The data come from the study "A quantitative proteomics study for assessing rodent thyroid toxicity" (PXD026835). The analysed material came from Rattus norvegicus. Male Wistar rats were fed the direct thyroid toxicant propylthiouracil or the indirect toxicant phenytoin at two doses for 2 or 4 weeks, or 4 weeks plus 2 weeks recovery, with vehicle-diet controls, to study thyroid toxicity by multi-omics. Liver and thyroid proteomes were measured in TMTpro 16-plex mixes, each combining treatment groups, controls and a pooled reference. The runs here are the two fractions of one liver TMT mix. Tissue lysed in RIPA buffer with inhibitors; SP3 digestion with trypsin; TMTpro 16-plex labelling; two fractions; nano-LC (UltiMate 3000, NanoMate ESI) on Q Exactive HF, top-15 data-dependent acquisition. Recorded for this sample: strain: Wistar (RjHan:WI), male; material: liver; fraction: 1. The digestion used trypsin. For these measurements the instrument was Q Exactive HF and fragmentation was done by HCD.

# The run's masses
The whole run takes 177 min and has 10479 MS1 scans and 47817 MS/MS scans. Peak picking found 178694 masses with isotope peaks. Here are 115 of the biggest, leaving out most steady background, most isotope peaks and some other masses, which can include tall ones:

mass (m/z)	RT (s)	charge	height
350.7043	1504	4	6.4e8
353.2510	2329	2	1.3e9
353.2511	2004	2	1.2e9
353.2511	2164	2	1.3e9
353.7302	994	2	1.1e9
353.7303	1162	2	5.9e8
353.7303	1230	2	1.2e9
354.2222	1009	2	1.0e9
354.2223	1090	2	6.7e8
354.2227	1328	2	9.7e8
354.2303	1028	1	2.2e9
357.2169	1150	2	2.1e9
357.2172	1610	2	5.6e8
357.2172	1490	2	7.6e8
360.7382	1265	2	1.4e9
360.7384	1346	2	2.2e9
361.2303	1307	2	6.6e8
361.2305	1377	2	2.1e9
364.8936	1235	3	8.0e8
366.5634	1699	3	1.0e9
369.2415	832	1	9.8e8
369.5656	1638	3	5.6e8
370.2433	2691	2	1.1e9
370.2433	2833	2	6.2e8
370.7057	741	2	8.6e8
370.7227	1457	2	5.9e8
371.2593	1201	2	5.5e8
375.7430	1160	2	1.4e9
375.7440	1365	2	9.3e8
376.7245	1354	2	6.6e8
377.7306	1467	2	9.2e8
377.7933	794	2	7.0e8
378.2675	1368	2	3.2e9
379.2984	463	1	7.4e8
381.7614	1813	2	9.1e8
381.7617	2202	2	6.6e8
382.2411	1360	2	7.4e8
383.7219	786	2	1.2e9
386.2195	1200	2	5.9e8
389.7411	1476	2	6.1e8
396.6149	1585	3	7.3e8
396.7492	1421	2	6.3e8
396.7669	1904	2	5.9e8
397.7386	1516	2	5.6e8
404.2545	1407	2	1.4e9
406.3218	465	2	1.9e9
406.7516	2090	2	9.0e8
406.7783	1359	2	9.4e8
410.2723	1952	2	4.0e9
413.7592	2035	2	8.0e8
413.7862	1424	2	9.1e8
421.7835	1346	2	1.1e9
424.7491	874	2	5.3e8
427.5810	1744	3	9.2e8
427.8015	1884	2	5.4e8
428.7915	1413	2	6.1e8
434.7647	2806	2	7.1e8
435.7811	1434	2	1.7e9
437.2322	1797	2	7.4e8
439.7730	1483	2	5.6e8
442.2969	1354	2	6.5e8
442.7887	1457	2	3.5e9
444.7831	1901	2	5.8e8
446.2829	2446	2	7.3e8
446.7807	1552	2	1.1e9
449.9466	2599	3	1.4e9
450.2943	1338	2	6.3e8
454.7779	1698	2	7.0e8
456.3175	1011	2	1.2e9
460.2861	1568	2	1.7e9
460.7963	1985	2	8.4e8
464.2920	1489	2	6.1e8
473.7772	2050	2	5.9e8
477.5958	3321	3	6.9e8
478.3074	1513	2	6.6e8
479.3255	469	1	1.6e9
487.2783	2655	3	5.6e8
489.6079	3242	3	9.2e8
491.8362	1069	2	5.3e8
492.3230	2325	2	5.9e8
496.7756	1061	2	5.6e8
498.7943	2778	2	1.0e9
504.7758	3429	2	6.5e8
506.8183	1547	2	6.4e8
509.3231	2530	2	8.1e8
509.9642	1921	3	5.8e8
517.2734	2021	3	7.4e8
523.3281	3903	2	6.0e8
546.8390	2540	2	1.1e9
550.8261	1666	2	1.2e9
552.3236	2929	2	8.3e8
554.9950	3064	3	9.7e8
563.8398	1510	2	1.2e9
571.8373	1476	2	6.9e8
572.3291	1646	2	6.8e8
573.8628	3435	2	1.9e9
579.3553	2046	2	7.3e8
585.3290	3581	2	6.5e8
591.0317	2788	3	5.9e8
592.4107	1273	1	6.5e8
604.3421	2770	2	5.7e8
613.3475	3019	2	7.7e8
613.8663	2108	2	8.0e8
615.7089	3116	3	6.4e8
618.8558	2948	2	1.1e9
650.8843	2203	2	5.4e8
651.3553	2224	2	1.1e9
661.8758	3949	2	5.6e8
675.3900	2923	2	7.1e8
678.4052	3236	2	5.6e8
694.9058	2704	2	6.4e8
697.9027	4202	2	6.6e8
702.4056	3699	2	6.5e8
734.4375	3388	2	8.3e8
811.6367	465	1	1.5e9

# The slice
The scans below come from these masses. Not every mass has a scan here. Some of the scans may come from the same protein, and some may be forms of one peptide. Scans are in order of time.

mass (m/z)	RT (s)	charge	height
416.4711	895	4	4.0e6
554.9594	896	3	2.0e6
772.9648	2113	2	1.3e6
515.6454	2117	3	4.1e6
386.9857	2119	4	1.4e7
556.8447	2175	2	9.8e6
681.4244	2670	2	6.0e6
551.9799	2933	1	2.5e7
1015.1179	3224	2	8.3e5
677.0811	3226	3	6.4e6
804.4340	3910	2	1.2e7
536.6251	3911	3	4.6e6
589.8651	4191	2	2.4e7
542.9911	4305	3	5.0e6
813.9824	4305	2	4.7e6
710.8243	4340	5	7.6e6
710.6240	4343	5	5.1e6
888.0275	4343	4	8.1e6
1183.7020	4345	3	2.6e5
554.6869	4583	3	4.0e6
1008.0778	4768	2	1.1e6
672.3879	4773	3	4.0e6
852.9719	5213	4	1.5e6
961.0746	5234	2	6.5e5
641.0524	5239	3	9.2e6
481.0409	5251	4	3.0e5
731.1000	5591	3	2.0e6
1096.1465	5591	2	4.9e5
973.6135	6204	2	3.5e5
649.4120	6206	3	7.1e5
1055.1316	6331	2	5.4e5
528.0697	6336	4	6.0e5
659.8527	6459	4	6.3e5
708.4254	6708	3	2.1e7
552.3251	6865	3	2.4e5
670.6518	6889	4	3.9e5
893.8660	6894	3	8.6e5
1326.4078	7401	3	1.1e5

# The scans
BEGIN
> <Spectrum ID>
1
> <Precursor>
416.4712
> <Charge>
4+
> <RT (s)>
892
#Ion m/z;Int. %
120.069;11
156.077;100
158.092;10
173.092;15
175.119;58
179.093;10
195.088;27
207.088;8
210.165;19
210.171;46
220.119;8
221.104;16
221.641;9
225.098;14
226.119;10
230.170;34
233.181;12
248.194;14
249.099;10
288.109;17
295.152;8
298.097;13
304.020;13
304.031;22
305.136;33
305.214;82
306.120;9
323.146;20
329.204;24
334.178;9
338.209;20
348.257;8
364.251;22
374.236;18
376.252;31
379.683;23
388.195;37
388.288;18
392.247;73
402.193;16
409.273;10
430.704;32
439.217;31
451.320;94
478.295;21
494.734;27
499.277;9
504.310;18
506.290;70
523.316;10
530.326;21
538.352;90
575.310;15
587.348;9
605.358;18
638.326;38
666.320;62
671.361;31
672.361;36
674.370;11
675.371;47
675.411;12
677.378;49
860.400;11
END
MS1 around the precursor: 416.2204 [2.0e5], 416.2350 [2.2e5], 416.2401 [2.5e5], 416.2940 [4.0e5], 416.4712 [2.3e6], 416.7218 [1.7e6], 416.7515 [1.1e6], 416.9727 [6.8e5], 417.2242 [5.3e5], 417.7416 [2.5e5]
Candidate sequences:
- (+304.21)-SNC(+57.02)HGQHSK(+304.21) [99%]
From: Alpha-1-macroglobulin (A1m, Q63041)
Labelled peaks:
mz,ion
451.320,y1
538.352,y2
675.411,y3
338.209,y3^2
499.277,y6^2
392.247,b1
506.290,b2
666.320,b3
402.193,b4^2
860.400,b5
430.704,b5^2
494.734,b6^2
329.204,y3-H2O^2
364.251,a1
478.295,a2
638.326,a3
323.146,internal HGQ
305.214,cleaved tag

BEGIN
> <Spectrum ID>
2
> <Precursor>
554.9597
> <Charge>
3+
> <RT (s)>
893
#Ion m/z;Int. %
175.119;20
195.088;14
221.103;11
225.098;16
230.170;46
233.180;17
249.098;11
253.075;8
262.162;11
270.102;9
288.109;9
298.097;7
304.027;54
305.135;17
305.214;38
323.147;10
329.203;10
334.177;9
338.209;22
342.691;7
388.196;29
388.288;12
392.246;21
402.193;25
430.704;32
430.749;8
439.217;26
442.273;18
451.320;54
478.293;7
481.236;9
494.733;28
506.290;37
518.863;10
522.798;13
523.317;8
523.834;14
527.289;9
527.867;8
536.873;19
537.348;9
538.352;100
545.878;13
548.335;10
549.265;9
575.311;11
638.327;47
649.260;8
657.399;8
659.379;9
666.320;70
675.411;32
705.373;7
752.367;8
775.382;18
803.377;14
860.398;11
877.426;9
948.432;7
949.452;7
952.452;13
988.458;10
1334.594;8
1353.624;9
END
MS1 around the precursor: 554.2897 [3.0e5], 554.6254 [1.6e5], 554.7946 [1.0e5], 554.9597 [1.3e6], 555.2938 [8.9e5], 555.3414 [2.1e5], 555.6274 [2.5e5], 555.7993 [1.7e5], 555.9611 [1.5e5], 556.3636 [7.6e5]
The same neutral mass as scan 1, at another charge and at about the same time. Recurring here: scan 1's b4^2, b5, b5^2, b6^2, y1, y2, y3 and y3^2.
Candidate sequences:
- (+304.21)-SNC(+57.02)HGQHSK(+304.21) [99%]
From: Alpha-1-macroglobulin (A1m, Q63041)
Labelled peaks:
mz,ion
451.320,y1
538.352,y2
675.411,y3
338.209,y3^2
430.749,y5^2
392.246,b1
506.290,b2
666.320,b3
803.377,b4
402.193,b4^2
860.398,b5
430.704,b5^2
988.458,b6
494.733,b6^2
657.399,y3-H2O
329.203,y3-H2O^2
478.293,a2
638.327,a3
775.382,a4
195.088,internal HG
225.098,internal HS
270.102,internal C(+57.02)H-CO
298.097,internal C(+57.02)H
323.147,internal HGQ
305.214,cleaved tag

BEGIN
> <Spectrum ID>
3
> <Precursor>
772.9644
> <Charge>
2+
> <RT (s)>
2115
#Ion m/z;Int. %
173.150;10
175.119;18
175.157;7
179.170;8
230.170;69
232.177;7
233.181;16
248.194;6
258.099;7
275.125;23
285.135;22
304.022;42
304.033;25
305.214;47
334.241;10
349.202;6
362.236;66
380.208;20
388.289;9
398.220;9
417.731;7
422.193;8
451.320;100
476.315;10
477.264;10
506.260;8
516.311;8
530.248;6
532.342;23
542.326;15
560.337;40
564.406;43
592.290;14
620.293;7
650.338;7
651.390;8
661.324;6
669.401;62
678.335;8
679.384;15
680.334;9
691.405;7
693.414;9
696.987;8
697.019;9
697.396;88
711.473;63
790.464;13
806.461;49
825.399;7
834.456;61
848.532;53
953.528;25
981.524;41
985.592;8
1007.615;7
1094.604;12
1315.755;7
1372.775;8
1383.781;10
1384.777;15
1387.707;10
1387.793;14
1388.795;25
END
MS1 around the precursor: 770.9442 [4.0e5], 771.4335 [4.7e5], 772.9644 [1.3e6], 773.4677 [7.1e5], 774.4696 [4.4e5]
Candidate sequences:
- (+304.21)-GPTHHFIK(+304.21) [99%]
From: Alpha-1-macroglobulin (A1m, Q63041)
Labelled peaks:
mz,ion
451.320,y1
564.406,y2
711.473,y3
848.532,y4
985.592,y5
362.236,b1
560.337,b3
697.396,b4
349.202,b4^2
834.456,b5
417.731,b5^2
981.524,b6
1094.604,b7
542.326,b3-H2O
679.384,b4-H2O
334.241,a1
532.342,a3
669.401,a4
806.461,a5
953.528,a6
275.125,internal HH
285.135,internal HF
398.220,internal HFI
422.193,internal HHF
620.293,internal PTHHF
305.214,cleaved tag

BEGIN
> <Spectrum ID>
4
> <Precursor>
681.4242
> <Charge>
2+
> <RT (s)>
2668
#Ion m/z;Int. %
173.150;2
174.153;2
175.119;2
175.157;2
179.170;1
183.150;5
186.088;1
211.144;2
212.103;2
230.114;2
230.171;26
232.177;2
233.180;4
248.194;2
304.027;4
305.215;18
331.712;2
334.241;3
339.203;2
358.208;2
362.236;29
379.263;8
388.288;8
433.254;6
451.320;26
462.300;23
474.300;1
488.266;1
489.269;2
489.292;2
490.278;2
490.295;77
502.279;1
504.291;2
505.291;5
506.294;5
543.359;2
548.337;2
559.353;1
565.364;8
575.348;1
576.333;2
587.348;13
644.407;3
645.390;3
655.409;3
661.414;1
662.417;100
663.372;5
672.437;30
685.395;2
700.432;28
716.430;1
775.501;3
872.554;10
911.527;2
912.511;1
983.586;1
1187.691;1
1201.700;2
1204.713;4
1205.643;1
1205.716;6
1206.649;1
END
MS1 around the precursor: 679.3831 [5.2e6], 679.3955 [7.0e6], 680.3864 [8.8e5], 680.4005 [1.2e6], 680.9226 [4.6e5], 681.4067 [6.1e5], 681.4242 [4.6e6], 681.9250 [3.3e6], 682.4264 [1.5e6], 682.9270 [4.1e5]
Candidate sequences:
- (+304.21)-GQPIPNK(+304.21) [99%]
From: Alpha-1-macroglobulin (A1m, Q63041) (or a close relative)
Labelled peaks:
mz,ion
451.320,y1
565.364,y2
662.417,y3
775.501,y4
872.554,y5
362.236,b1
490.295,b2
587.348,b3
700.432,b4
911.527,b6
548.337,y2-NH3
644.407,y3-H2O
645.390,y3-NH3
983.586,y6-NH3
334.241,a1
462.300,a2
559.353,a3
672.437,a4
183.150,internal PI-CO
211.144,internal PI
212.103,internal PN
339.203,internal QPI
305.215,cleaved tag

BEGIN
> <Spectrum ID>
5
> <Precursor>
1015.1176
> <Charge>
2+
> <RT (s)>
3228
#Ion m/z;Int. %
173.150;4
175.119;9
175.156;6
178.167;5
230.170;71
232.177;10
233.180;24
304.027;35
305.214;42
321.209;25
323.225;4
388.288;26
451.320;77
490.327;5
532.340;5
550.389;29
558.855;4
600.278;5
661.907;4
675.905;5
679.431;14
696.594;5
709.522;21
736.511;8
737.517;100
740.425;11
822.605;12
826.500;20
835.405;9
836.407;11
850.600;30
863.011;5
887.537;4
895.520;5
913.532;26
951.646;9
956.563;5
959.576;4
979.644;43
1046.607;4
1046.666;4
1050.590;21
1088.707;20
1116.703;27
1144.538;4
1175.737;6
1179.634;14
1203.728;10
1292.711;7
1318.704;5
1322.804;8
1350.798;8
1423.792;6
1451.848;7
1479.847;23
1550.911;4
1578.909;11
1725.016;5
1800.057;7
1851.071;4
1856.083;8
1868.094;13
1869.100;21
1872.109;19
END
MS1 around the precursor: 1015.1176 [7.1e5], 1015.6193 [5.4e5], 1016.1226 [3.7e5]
Candidate sequences:
- (+304.21)-K(+304.21)IEHSFEVK(+304.21) [99%]
From: Alpha-1-macroglobulin (A1m, Q63041)
Labelled peaks:
mz,ion
451.320,y1
550.389,y2
679.431,y3
826.500,y4
913.532,y5
1050.590,y6
1179.634,y7
1292.711,y8
737.517,b1
850.600,b2
979.644,b3
1116.703,b4
558.855,b4^2
1203.728,b5
1350.798,b6
675.905,b6^2
1479.847,b7
740.425,b7^2
1578.909,b8
895.520,y5-H2O
709.522,a1
822.605,a2
951.646,a3
1088.707,a4
1175.737,a5
1322.804,a6
1451.848,a7
1550.911,a8
305.214,cleaved tag

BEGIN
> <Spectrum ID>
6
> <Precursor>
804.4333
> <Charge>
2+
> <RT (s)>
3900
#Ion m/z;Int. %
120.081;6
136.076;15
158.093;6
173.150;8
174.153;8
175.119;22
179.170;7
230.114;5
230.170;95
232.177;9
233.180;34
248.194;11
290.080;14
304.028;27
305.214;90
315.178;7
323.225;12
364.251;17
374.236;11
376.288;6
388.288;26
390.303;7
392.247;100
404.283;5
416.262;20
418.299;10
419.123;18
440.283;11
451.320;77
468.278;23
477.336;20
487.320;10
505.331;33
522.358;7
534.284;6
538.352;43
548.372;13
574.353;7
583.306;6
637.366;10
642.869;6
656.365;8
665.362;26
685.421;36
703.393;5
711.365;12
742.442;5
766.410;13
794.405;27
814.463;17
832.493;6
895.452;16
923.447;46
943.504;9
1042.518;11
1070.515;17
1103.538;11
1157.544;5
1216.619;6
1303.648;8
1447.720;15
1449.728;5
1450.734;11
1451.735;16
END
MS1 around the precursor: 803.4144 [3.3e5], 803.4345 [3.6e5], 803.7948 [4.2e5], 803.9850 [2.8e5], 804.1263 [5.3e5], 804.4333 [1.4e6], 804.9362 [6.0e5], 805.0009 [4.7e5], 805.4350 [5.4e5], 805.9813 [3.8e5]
Candidate sequences:
- (+304.21)-SIC(+57.02)EEFSK(+304.21) [99%]
From: Alpha-1-macroglobulin (A1m, Q63041)
Labelled peaks:
mz,ion
451.320,y1
538.352,y2
685.421,y3
814.463,y4
943.504,y5
1103.538,y6
1216.619,y7
392.247,b1
505.331,b2
665.362,b3
794.405,b4
923.447,b5
1070.515,b6
1157.544,b7
487.320,b2-H2O
364.251,a1
477.336,a2
637.366,a3
766.410,a4
895.452,a5
1042.518,a6
290.080,internal C(+57.02)E
419.123,internal C(+57.02)EE
120.081,F immonium
305.214,cleaved tag

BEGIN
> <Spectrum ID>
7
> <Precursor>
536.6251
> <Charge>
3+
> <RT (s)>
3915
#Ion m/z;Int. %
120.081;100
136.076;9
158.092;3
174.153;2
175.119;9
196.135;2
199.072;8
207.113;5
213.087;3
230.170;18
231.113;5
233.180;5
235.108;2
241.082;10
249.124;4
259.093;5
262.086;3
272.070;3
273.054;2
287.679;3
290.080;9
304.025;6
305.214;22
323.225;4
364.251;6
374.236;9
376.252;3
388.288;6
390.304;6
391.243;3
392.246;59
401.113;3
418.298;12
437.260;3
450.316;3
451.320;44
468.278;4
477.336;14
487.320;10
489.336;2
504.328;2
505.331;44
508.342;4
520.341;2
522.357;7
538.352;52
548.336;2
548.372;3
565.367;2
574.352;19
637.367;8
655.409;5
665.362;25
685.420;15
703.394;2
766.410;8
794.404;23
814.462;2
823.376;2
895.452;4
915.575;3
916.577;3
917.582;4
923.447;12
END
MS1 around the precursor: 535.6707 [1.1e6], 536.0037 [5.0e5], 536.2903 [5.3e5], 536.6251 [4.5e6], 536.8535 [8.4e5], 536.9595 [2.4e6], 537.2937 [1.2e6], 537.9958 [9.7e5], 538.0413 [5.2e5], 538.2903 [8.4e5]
Same neutral mass as scan 6, in a different charge state and at about the same time. Recurring here: that scan's b2, b3, b4, b5, y1, y2, y3 and y4.
Candidate sequences:
- (+304.21)-SIC(+57.02)EEFSK(+304.21) [99%]
From: Alpha-1-macroglobulin (A1m, Q63041)
Labelled peaks:
mz,ion
451.320,y1
538.352,y2
685.420,y3
814.462,y4
392.246,b1
505.331,b2
665.362,b3
794.404,b4
923.447,b5
520.341,y2-H2O
487.320,b2-H2O
364.251,a1
477.336,a2
637.367,a3
766.410,a4
895.452,a5
207.113,internal FS-CO
235.108,internal FS
241.082,internal EE-H2O
259.093,internal EE
262.086,internal C(+57.02)E-CO
272.070,internal C(+57.02)E-H2O
290.080,internal C(+57.02)E
120.081,F immonium
305.214,cleaved tag

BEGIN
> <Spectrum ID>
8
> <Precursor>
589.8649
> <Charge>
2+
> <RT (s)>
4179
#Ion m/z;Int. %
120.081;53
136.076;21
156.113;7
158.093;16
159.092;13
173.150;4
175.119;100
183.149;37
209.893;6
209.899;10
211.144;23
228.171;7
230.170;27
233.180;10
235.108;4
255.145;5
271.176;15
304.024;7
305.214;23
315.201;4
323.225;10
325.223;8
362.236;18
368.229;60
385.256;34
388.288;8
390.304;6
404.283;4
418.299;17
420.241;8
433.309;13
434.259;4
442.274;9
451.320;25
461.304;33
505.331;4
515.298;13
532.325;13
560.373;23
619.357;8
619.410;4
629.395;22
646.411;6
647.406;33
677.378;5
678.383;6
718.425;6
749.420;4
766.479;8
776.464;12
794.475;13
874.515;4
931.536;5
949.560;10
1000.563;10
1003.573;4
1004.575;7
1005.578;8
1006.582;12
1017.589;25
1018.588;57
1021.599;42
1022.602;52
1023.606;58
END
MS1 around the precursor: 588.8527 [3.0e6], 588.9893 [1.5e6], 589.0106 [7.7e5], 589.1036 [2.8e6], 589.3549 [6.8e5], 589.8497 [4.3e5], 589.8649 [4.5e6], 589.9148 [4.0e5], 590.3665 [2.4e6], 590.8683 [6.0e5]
Candidate sequences:
- (+304.21)-GVVSFPIR [99%]
From: Alpha-1-macroglobulin (A1m, Q63041)
Labelled peaks:
mz,ion
175.119,y1
385.256,y3
532.325,y4
619.357,y5
718.425,y6
362.236,b1
461.304,b2
560.373,b3
647.406,b4
794.475,b5
158.093,y1-NH3
271.176,y2-NH3
368.229,y3-NH3
515.298,y4-NH3
629.395,b4-H2O
776.464,b5-H2O
433.309,a2
619.410,a4
766.479,a5
183.149,internal PI-CO
211.144,internal PI
235.108,internal SF
120.081,F immonium
305.214,cleaved tag

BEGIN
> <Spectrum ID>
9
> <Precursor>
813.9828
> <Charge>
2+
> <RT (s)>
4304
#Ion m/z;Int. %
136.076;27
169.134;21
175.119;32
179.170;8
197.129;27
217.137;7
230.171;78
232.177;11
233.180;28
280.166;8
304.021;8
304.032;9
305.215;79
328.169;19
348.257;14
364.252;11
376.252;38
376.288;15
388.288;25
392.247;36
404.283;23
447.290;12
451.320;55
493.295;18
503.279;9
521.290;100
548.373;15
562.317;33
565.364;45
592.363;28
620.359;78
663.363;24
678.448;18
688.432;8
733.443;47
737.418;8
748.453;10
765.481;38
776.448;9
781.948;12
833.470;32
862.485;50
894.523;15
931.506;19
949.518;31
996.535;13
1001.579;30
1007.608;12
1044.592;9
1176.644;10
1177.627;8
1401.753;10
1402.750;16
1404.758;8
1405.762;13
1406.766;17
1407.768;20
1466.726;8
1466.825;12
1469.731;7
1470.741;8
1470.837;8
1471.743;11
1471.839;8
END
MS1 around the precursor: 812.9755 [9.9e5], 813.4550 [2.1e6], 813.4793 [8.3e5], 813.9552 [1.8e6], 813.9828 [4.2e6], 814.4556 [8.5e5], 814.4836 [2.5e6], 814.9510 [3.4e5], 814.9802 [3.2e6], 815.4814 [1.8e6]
Candidate sequences:
- (+304.21)-SEVLESLNK(+304.21) [99%]
From: Alpha-1-macroglobulin (A1m, Q63041)
Labelled peaks:
mz,ion
451.320,y1
565.364,y2
678.448,y3
765.481,y4
894.523,y5
1007.608,y6
392.247,b1
521.290,b2
620.359,b3
733.443,b4
862.485,b5
949.518,b6
1176.644,b8
748.453,y4-NH3
503.279,b2-H2O
931.506,b6-H2O
1044.592,b7-H2O
364.252,a1
493.295,a2
592.363,a3
305.215,cleaved tag

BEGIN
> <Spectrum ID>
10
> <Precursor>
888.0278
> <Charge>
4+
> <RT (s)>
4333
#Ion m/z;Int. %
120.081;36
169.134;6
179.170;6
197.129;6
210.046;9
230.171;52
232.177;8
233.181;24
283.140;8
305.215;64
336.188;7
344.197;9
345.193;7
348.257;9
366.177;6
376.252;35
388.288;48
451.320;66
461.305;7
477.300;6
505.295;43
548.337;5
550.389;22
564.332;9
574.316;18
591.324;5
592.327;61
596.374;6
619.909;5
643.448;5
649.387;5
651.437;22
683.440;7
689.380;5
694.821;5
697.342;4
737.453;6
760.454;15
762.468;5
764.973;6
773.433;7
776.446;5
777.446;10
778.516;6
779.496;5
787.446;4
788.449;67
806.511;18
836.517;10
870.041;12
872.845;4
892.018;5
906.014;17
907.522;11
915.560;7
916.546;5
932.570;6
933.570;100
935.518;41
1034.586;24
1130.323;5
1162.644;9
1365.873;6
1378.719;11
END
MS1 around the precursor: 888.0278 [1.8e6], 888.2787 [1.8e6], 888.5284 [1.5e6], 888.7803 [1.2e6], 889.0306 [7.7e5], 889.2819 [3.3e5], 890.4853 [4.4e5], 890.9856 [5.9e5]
Candidate sequences:
- (+304.21)-AESPVFVQTDK(+304.21)PIYK(+304.21)PGQTVK(+304.21) [99%]
From: Alpha-1-macroglobulin (A1m, Q63041)
Labelled peaks:
mz,ion
451.320,y1
550.389,y2
651.437,y3
779.496,y4
836.517,y5
933.570,y6
1365.873,y7
683.440,y7^2
764.973,y8^2
870.041,y10^2
376.252,b1
505.295,b2
592.327,b3
689.380,b4
788.449,b5
935.518,b6
1034.586,b7
1162.644,b8
1378.719,b10
906.014,b11^2
872.845,b15^3
762.468,y4-NH3
915.560,y6-H2O
916.546,y6-NH3
574.316,b3-H2O
348.257,a1
477.300,a2
564.332,a3
760.454,a5
907.522,a6
169.134,internal PV-CO
197.129,internal PV
283.140,internal PGQ
344.197,internal PVF
548.337,internal DK(+304.21)
596.374,internal YK(+304.21)
643.448,internal K(+304.21)PI
649.387,internal TDK(+304.21)
777.446,internal QTDK(+304.21)
806.511,internal K(+304.21)PIY
120.081,F immonium
305.215,cleaved tag

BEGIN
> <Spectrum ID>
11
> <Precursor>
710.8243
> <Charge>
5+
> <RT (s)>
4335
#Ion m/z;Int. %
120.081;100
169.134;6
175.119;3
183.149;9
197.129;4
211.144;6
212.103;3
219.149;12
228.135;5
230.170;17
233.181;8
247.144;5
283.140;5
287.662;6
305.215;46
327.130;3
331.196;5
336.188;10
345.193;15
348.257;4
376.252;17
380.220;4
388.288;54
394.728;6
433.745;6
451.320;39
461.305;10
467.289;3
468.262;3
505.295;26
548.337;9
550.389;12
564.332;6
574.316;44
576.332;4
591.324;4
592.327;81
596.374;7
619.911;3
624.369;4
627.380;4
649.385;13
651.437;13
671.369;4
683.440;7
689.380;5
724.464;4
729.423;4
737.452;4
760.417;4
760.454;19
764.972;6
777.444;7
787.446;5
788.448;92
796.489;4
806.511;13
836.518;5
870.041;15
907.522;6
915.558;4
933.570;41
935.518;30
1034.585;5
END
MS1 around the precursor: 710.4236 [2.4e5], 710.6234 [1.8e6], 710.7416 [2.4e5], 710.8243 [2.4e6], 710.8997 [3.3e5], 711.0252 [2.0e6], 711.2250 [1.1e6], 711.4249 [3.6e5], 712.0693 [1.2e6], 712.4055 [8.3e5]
Candidate sequences:
- (+304.21)-AESPVFVQTDK(+304.21)PIYK(+304.21)PGQTVK(+304.21) at M+1 [99%]
From: Alpha-1-macroglobulin (A1m, Q63041)
Labelled peaks:
mz,ion
451.320,y1
550.389,y2
651.437,y3
836.518,y5
933.570,y6
467.289,y6^2
683.440,y7^2
764.972,y8^2
870.041,y10^2
724.464,y11^3
796.489,y13^3
376.252,b1
505.295,b2
592.327,b3
689.380,b4
788.448,b5
935.518,b6
1034.585,b7
915.558,y6-H2O
574.316,b3-H2O
671.369,b4-H2O
348.257,a1
564.332,a3
760.454,a5
907.522,a6
169.134,internal PV-CO
183.149,internal PI-CO
197.129,internal PV
211.144,internal PI
219.149,internal VF-CO
228.135,internal VQ
247.144,internal VF
283.140,internal PGQ
548.337,internal DK(+304.21)
596.374,internal YK(+304.21)
649.385,internal TDK(+304.21)
777.444,internal QTDK(+304.21)
806.511,internal K(+304.21)PIY
120.081,F immonium
305.215,cleaved tag

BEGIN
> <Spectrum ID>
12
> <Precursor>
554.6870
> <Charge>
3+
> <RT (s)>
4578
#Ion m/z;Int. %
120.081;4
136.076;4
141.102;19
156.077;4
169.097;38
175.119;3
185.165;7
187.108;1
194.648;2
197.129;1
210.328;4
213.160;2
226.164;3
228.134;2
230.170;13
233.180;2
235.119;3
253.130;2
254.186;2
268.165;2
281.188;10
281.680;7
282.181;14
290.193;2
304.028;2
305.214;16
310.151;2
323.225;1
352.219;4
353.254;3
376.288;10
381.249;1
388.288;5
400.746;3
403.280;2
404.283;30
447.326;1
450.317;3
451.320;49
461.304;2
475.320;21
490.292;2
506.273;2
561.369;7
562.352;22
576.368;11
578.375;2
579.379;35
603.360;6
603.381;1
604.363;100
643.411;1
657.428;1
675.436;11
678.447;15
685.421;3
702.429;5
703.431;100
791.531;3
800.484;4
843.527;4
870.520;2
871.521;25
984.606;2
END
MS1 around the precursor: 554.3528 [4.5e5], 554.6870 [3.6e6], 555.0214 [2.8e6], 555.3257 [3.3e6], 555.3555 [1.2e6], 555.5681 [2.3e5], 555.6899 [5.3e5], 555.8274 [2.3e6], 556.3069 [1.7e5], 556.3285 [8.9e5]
Candidate sequences:
- (+304.21)-VAEVPALVQK(+304.21) [99%]
From: Alpha-1-macroglobulin (A1m, Q63041)
Labelled peaks:
mz,ion
451.320,y1
226.164,y1^2
579.379,y2
290.193,y2^2
678.447,y3
791.531,y4
404.283,b1
475.320,b2
604.363,b3
703.431,b4
800.484,b5
871.521,b6
984.606,b7
561.369,y2-H2O
562.352,y2-NH3
281.680,y2-NH3^2
685.421,b4-H2O
376.288,a1
447.326,a2
576.368,a3
675.436,a4
843.527,a6
141.102,internal PA-CO
169.097,internal PA
185.165,internal LV-CO
197.129,internal VP
213.160,internal LV
228.134,internal VQ
268.165,internal VPA
282.181,internal PAL
381.249,internal VPAL
305.214,cleaved tag

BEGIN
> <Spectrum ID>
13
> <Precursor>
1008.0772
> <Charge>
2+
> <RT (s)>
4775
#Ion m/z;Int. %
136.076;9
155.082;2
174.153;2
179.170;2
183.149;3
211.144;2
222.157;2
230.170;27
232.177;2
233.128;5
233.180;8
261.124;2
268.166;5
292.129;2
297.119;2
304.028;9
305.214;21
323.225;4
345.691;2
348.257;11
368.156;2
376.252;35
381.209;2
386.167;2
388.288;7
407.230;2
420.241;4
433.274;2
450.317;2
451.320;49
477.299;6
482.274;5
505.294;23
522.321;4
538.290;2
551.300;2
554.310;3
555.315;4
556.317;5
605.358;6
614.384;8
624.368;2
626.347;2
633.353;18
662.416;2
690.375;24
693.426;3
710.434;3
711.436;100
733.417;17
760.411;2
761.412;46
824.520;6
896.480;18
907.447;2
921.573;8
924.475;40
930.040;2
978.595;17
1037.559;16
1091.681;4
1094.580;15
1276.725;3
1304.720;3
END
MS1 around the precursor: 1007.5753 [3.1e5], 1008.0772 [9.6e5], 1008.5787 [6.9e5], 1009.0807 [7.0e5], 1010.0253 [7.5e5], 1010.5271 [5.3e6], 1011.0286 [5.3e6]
Candidate sequences:
- (+304.21)-AEQGAYLGPLPYK(+304.21) [99%]
From: Alpha-1-macroglobulin (A1m, Q63041)
Labelled peaks:
mz,ion
451.320,y1
614.384,y2
711.436,y3
824.520,y4
921.573,y5
978.595,y6
1091.681,y7
376.252,b1
505.294,b2
633.353,b3
690.375,b4
761.412,b5
924.475,b6
1037.559,b7
1094.580,b8
1304.720,b10
693.426,y3-H2O
907.447,b6-NH3
348.257,a1
477.299,a2
605.358,a3
733.417,a5
896.480,a6
1276.725,a10
155.082,internal GP
183.149,internal PL-CO
211.144,internal PL
233.128,internal PY-CO
261.124,internal PY
268.166,internal LGP
292.129,internal GAY
386.167,internal EQGA
136.076,Y immonium
305.214,cleaved tag

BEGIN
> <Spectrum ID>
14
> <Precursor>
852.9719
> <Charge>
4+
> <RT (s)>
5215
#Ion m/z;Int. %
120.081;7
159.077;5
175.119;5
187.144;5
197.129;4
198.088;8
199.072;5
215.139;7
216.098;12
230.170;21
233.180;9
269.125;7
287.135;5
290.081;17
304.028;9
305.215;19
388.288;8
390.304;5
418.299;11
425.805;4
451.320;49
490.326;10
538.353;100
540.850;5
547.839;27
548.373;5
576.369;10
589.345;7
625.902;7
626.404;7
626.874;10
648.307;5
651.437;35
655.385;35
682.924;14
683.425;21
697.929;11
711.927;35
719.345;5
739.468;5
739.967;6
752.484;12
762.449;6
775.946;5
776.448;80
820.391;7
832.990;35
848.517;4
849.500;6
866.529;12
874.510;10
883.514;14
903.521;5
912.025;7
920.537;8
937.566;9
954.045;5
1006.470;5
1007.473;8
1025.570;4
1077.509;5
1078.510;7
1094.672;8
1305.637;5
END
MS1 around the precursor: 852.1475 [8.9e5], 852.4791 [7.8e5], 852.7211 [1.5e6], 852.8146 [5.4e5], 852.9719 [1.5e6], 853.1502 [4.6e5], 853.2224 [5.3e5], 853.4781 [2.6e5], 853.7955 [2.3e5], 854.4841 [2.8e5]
Candidate sequences:
- (+304.21)-IK(+304.21)EDGTGIELTGTGSC(+57.02)EIANTLSK(+304.21) at M+2 [99%]
From: Alpha-1-macroglobulin (A1m, Q63041)
Labelled peaks:
mz,ion
451.320,y1
538.353,y2
651.437,y3
752.484,y4
866.529,y5
937.566,y6
418.299,b1
425.805,b2^2
490.326,b3^2
1094.672,b4
547.839,b4^2
626.874,b6^2
655.385,b7^2
711.927,b8^2
776.448,b9^2
832.990,b10^2
883.514,b11^2
912.025,b12^2
848.517,y5-H2O
849.500,y5-NH3
920.537,y6-NH3
874.510,b11-H2O^2
1025.570,b15-H2O^2
390.304,a1
159.077,internal GT
187.144,internal LT-CO
197.129,internal LT-H2O
198.088,internal NT-H2O
215.139,internal LT
216.098,internal NT
269.125,internal ANT-H2O
287.135,internal ANT
290.081,internal C(+57.02)E
305.215,cleaved tag

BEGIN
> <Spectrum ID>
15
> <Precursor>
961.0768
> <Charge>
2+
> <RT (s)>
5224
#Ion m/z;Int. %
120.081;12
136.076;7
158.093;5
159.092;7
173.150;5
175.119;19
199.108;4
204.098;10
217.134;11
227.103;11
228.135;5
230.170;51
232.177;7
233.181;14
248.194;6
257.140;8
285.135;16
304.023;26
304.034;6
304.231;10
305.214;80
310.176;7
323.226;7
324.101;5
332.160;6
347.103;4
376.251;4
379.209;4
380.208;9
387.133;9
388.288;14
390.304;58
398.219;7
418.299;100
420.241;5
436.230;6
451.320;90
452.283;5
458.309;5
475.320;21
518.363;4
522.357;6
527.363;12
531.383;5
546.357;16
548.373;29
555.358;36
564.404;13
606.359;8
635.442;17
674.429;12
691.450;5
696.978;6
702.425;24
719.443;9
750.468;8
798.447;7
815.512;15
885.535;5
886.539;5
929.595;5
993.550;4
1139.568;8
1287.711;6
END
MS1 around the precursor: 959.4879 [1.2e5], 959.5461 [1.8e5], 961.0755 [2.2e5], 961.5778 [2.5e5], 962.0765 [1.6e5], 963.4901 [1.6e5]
Candidate sequences:
- (+304.21)-IHFLLNEDALK(+304.21) [99%]
From: Alpha-1-macroglobulin (A1m, Q63041)
Labelled peaks:
mz,ion
451.320,y1
564.404,y2
635.442,y3
750.468,y4
993.550,y6
418.299,b1
555.358,b2
702.425,b3
815.512,b4
390.304,a1
527.363,a2
674.429,a3
228.135,internal LN
257.140,internal HF-CO
285.135,internal HF
398.219,internal HFL
120.081,F immonium
305.214,cleaved tag

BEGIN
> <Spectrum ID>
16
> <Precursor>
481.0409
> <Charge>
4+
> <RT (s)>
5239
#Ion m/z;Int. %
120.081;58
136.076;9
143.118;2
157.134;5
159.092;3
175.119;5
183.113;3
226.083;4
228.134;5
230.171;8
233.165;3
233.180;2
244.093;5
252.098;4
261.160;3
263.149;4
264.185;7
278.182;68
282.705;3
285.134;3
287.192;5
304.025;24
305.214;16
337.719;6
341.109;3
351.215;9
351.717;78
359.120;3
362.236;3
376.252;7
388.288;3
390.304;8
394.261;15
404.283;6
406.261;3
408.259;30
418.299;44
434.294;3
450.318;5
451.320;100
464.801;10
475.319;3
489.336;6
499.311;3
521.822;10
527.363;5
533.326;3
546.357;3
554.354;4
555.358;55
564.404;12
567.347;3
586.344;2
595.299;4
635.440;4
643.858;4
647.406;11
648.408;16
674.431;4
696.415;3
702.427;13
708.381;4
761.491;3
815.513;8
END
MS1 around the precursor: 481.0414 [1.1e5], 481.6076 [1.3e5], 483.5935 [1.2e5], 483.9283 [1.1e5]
The same neutral mass as scan 15, at another charge and at about the same time. Recurring here: scan 15's b1, b2, b3, b4, y1, y2 and y3.
Candidate sequences:
- (+304.21)-IHFLLNEDALK(+304.21) [99%]
From: Alpha-1-macroglobulin (A1m, Q63041)
Labelled peaks:
mz,ion
451.320,y1
564.404,y2
282.705,y2^2
635.440,y3
418.299,b1
555.358,b2
278.182,b2^2
702.427,b3
351.717,b3^2
815.513,b4
408.259,b4^2
464.801,b5^2
521.822,b6^2
586.344,b7^2
643.858,b8^2
434.294,y1-NH3
390.304,a1
527.363,a2
674.431,a3
226.083,internal NE-H2O
228.134,internal LN
233.165,internal FL-CO
244.093,internal NE
261.160,internal FL
285.134,internal HF
341.109,internal NED-H2O
359.120,internal NED
120.081,F immonium
305.214,cleaved tag

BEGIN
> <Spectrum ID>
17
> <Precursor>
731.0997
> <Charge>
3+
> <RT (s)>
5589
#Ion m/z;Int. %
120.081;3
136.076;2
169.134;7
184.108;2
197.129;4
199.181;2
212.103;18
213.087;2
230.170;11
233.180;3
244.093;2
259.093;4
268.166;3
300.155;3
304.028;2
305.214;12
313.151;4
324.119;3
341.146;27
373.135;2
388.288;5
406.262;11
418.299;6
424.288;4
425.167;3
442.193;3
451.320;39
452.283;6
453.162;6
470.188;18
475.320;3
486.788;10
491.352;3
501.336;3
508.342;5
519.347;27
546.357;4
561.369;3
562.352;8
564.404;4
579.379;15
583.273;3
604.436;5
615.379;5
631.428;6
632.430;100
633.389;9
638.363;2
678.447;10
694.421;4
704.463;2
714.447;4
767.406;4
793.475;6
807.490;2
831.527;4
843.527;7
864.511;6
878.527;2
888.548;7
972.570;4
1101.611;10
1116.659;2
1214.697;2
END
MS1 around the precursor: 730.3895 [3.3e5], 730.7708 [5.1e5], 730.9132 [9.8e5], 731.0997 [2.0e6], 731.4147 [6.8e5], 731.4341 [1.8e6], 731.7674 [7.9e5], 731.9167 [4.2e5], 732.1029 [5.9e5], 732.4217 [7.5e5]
Candidate sequences:
- (+304.21)-TILPNEELIADVQK(+304.21) [99%]
From: Alpha-1-macroglobulin (A1m, Q63041)
Labelled peaks:
mz,ion
451.320,y1
579.379,y2
678.447,y3
793.475,y4
864.511,y5
406.262,b1
519.347,b2
632.430,b3
843.527,b5
972.570,b6
1101.611,b7
1214.697,b8
561.369,y2-H2O
562.352,y2-NH3
501.336,b2-H2O
491.352,a2
604.436,a3
184.108,internal PN-CO
212.103,internal PN
244.093,internal NE
259.093,internal EE
300.155,internal IAD
341.146,internal PNE
373.135,internal NEE
470.188,internal PNEE
583.273,internal PNEEL
305.214,cleaved tag

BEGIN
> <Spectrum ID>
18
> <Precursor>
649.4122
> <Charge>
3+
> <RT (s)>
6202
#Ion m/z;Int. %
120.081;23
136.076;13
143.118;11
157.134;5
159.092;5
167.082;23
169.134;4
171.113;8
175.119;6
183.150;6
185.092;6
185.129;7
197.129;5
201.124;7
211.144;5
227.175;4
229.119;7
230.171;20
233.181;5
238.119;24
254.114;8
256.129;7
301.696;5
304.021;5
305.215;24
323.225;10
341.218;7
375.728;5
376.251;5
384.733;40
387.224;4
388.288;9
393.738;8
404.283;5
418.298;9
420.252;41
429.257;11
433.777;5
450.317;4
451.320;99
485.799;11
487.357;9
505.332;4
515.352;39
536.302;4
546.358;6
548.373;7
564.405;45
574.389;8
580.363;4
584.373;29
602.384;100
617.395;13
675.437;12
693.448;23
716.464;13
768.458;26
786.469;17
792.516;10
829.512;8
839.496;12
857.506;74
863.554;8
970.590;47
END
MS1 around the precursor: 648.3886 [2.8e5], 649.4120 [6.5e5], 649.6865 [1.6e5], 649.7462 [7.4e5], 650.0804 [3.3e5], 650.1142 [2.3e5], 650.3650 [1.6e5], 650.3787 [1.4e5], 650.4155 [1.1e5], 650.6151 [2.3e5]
Candidate sequences:
- (+304.21)-PLSPSALIAVEIK(+304.21) [99%]
From: Alpha-1-macroglobulin (A1m, Q63041)
Labelled peaks:
mz,ion
451.320,y1
564.405,y2
693.448,y3
792.516,y4
863.554,y5
515.352,b2
602.384,b3
786.469,b5
857.506,b6
970.590,b7
675.437,y3-H2O
584.373,b3-H2O
768.458,b5-H2O
839.496,b6-H2O
487.357,a2
574.389,a3
829.512,a6
143.118,internal AV-CO
157.134,internal AL-CO
167.082,internal SP-H2O
171.113,internal AV
185.092,internal SP
185.129,internal AL
201.124,internal LS
227.175,internal LI
229.119,internal VE
238.119,internal PSA-H2O
256.129,internal PSA
305.215,cleaved tag

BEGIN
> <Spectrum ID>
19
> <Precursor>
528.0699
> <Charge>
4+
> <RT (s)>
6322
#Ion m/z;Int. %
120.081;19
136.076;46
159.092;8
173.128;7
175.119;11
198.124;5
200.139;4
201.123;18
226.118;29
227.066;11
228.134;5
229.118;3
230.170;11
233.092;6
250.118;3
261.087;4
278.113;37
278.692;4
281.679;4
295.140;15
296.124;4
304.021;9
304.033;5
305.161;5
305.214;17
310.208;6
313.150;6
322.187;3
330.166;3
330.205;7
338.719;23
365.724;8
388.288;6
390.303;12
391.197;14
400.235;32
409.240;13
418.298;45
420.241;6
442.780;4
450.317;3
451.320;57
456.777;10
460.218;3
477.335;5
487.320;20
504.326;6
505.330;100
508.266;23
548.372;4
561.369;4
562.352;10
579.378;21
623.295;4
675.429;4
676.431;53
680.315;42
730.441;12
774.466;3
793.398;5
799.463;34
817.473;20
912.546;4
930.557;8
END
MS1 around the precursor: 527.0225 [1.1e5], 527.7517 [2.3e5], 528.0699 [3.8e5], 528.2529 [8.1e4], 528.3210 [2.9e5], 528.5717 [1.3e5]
Candidate sequences:
- (+304.21)-LSPQSIYNLLPQK(+304.21) [99%]
From: Alpha-1-macroglobulin (A1m, Q63041)
Labelled peaks:
mz,ion
451.320,y1
579.378,y2
676.431,y3
338.719,y3^2
418.298,b1
505.330,b2
730.441,b4
817.473,b5
930.557,b6
561.369,y2-H2O
562.352,y2-NH3
281.679,y2-NH3^2
330.205,y3-NH3^2
487.320,b2-H2O
799.463,b5-H2O
912.546,b6-H2O
390.303,a1
477.335,a2
173.128,internal SI-CO
198.124,internal PQ-CO
200.139,internal NL-CO
201.123,internal SI
226.118,internal PQ
228.134,internal NL
250.118,internal YN-CO
278.113,internal YN
295.140,internal SPQ-H2O
313.150,internal SPQ
391.197,internal IYN
136.076,Y immonium
305.214,cleaved tag

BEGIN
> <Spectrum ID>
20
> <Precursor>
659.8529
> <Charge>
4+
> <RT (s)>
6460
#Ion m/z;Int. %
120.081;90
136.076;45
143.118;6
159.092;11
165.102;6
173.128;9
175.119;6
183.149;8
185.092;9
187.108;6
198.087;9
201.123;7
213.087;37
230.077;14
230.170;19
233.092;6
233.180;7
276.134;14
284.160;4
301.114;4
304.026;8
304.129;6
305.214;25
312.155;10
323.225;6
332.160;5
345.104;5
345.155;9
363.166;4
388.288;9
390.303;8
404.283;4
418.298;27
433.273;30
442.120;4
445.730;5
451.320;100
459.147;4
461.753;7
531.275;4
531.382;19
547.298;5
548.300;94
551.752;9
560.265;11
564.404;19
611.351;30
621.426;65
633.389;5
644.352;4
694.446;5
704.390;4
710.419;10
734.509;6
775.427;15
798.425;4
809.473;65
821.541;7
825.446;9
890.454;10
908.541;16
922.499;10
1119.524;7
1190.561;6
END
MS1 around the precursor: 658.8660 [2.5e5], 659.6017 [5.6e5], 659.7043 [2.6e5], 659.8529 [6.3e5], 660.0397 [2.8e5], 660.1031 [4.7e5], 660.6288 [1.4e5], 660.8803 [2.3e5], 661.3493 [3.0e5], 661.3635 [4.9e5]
Candidate sequences:
- (+304.21)-QDLNDNDAYSVFQSIGLK(+304.21) at M+1 [99%]
From: Alpha-1-macroglobulin (A1m, Q63041)
Labelled peaks:
mz,ion
451.320,y1
564.404,y2
621.426,y3
734.509,y4
821.541,y5
433.273,b1
548.300,b2
775.427,b4
890.454,b5
1119.524,b7
1190.561,b8
531.275,b2-NH3
644.352,b3-NH3
633.389,a3
173.128,internal SI-CO
187.108,internal SV
201.123,internal SI
230.077,internal ND
276.134,internal FQ
301.114,internal NDA
345.104,internal DND
345.155,internal FQS-H2O
363.166,internal FQS
459.147,internal NDND
120.081,F immonium
136.076,Y immonium
305.214,cleaved tag

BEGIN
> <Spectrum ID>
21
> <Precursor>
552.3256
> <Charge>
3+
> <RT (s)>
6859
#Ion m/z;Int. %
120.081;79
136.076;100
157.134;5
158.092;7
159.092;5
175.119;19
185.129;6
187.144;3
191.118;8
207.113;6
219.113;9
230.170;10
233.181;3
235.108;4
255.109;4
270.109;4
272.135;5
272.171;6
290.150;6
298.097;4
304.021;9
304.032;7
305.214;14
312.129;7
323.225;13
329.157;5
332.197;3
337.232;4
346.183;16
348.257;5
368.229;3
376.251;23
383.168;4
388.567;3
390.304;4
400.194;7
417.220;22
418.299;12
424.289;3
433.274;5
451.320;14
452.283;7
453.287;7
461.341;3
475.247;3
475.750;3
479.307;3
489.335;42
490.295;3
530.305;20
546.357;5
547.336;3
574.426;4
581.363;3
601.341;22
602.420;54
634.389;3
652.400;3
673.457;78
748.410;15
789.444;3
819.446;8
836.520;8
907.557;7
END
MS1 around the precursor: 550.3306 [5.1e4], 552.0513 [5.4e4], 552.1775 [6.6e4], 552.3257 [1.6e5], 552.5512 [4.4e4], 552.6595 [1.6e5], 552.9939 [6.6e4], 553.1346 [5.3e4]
Candidate sequences:
- (+304.21)-ALLAYAFALAGNR [99%]
From: Alpha-1-macroglobulin (A1m, Q63041)
Labelled peaks:
mz,ion
175.119,y1
346.183,y3
417.220,y4
530.305,y5
601.341,y6
748.410,y7
819.446,y8
376.251,b1
489.335,b2
602.420,b3
673.457,b4
836.520,b5
907.557,b6
158.092,y1-NH3
272.135,y2-NH3
329.157,y3-NH3
400.194,y4-NH3
348.257,a1
461.341,a2
574.426,a3
157.134,internal LA-CO
185.129,internal LA
191.118,internal AF-CO
207.113,internal AY-CO
219.113,internal AF
235.108,internal AY
290.150,internal AFA
332.197,internal FAL
120.081,F immonium
136.076,Y immonium
305.214,cleaved tag

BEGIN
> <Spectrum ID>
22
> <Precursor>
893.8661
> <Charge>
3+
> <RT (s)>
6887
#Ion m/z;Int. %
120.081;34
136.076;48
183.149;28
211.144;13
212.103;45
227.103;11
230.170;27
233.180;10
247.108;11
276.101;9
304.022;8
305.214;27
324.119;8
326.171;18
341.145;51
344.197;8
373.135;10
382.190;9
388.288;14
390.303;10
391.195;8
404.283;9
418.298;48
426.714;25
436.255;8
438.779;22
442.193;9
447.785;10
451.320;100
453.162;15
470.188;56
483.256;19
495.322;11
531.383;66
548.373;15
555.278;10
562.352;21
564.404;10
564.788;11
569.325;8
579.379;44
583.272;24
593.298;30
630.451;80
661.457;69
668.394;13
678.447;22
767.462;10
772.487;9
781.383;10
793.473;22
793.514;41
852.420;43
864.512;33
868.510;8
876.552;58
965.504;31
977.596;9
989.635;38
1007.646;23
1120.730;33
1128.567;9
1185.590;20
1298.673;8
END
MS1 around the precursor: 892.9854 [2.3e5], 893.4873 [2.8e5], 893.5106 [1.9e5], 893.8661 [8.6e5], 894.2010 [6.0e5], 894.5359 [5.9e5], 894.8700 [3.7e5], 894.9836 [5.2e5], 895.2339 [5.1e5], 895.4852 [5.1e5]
Relative to scan 17, this peptide measures about 488.30 Da heavier. The peaks in common include scan 17's y1, y2, y3, y4 and y5. Shifted by that mass: scan 17's b2 to 1007.646 (b6 here), b3 to 1120.730 (b7 here).
Candidate sequences:
- (+304.21)-LIVYTILPNEELIADVQK(+304.21) [99%]
From: Alpha-1-macroglobulin (A1m, Q63041)
Labelled peaks:
mz,ion
451.320,y1
579.379,y2
678.447,y3
793.473,y4
864.512,y5
977.596,y6
418.298,b1
531.383,b2
630.451,b3
793.514,b4
1007.646,b6
1120.730,b7
562.352,y2-NH3
876.552,b5-H2O
989.635,b6-H2O
390.303,a1
183.149,internal LP-CO
211.144,internal LP
212.103,internal PN
341.145,internal PNE
373.135,internal NEE
470.188,internal PNEE
583.272,internal PNEEL
136.076,Y immonium
305.214,cleaved tag

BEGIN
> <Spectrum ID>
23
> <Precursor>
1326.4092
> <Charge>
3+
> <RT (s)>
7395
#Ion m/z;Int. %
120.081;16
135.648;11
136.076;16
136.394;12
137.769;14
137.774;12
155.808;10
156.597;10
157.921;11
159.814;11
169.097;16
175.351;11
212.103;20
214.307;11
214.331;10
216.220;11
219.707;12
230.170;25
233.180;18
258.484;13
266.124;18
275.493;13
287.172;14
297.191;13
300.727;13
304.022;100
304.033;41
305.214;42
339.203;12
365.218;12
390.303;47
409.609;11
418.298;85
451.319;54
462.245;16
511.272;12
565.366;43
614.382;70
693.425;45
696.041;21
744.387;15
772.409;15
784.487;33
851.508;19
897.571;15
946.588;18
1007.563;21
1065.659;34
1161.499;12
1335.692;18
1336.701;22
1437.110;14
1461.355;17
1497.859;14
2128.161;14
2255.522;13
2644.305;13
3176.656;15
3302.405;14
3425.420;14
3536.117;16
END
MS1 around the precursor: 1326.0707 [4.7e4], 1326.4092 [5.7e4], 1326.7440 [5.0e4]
Candidate sequences:
- (+304.21)-IFQWQNVDLPGGLHQLSFPLSVEPALGIYK(+304.21) at M+2 [90%]
From: Alpha-1-macroglobulin (A1m, Q63041)
Labelled peaks:
mz,ion
451.319,y1
614.382,y2
784.487,y4
897.571,y5
1065.659,y7
418.298,b1
565.366,b2
693.425,b3
1007.563,b5
1335.692,b8
390.303,a1
212.103,internal PGG
339.203,internal PALG
462.245,internal PGGLH
120.081,F immonium
136.076,Y immonium
305.214,cleaved tag
1336.701,b8 iso1

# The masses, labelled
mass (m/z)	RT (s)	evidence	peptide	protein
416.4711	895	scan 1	(+304.21)-SNC(+57.02)HGQHSK(+304.21)	A1m
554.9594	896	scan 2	(+304.21)-SNC(+57.02)HGQHSK(+304.21)	A1m
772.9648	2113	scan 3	(+304.21)-GPTHHFIK(+304.21)	A1m
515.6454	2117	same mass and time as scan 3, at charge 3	(+304.21)-GPTHHFIK(+304.21)	A1m
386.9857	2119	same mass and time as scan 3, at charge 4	(+304.21)-GPTHHFIK(+304.21)	A1m
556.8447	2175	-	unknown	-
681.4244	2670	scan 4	(+304.21)-GQPIPNK(+304.21)	A1m (or a close relative)
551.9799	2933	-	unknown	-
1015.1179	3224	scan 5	(+304.21)-K(+304.21)IEHSFEVK(+304.21)	A1m
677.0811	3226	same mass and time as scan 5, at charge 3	(+304.21)-K(+304.21)IEHSFEVK(+304.21)	A1m
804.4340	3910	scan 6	(+304.21)-SIC(+57.02)EEFSK(+304.21)	A1m
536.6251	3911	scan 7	(+304.21)-SIC(+57.02)EEFSK(+304.21)	A1m
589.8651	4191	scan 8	(+304.21)-GVVSFPIR	A1m
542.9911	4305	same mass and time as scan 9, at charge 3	(+304.21)-SEVLESLNK(+304.21)	A1m
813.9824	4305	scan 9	(+304.21)-SEVLESLNK(+304.21)	A1m
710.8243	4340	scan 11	(+304.21)-AESPVFVQTDK(+304.21)PIYK(+304.21)PGQTVK(+304.21) at M+1	A1m
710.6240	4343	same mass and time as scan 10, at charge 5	(+304.21)-AESPVFVQTDK(+304.21)PIYK(+304.21)PGQTVK(+304.21)	A1m
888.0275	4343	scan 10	(+304.21)-AESPVFVQTDK(+304.21)PIYK(+304.21)PGQTVK(+304.21)	A1m
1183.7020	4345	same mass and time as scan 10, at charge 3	(+304.21)-AESPVFVQTDK(+304.21)PIYK(+304.21)PGQTVK(+304.21)	A1m
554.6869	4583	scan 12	(+304.21)-VAEVPALVQK(+304.21)	A1m
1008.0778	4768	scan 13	(+304.21)-AEQGAYLGPLPYK(+304.21)	A1m
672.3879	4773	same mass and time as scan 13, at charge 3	(+304.21)-AEQGAYLGPLPYK(+304.21)	A1m
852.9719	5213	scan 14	(+304.21)-IK(+304.21)EDGTGIELTGTGSC(+57.02)EIANTLSK(+304.21) at M+2	A1m
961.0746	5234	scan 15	(+304.21)-IHFLLNEDALK(+304.21)	A1m
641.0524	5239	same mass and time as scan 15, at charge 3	(+304.21)-IHFLLNEDALK(+304.21)	A1m
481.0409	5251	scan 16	(+304.21)-IHFLLNEDALK(+304.21)	A1m
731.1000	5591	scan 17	(+304.21)-TILPNEELIADVQK(+304.21)	A1m
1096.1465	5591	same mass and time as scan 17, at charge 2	(+304.21)-TILPNEELIADVQK(+304.21)	A1m
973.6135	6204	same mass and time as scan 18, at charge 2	(+304.21)-PLSPSALIAVEIK(+304.21)	A1m
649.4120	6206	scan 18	(+304.21)-PLSPSALIAVEIK(+304.21)	A1m
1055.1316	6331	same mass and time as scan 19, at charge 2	(+304.21)-LSPQSIYNLLPQK(+304.21)	A1m
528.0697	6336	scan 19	(+304.21)-LSPQSIYNLLPQK(+304.21)	A1m
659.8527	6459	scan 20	(+304.21)-QDLNDNDAYSVFQSIGLK(+304.21) at M+1	A1m
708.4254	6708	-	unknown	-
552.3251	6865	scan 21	(+304.21)-ALLAYAFALAGNR	A1m
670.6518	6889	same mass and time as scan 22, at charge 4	(+304.21)-LIVYTILPNEELIADVQK(+304.21)	A1m
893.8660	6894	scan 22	(+304.21)-LIVYTILPNEELIADVQK(+304.21)	A1m
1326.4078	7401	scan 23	(+304.21)-IFQWQNVDLPGGLHQLSFPLSVEPALGIYK(+304.21) at M+2	A1m

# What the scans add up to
- Scans 1, 2, 3, 4, 5, 6, 7, 8, 9, 10, 11, 12, 13, 14, 15, 16, 17, 18, 19, 20, 21, 22 and 23: 19 peptides of Alpha-1-macroglobulin (A1m, Q63041). These scans cover residues 94-114, 123-143, 173-202, 212-220, 275-291, 325-348, 375-381, 477-487, 521-528, 539-556, 612-637, 659-676, 901-910, 1162-1174 and 1178-1186 of its 1500 residues. 1 of the peptides could also come from a close relative.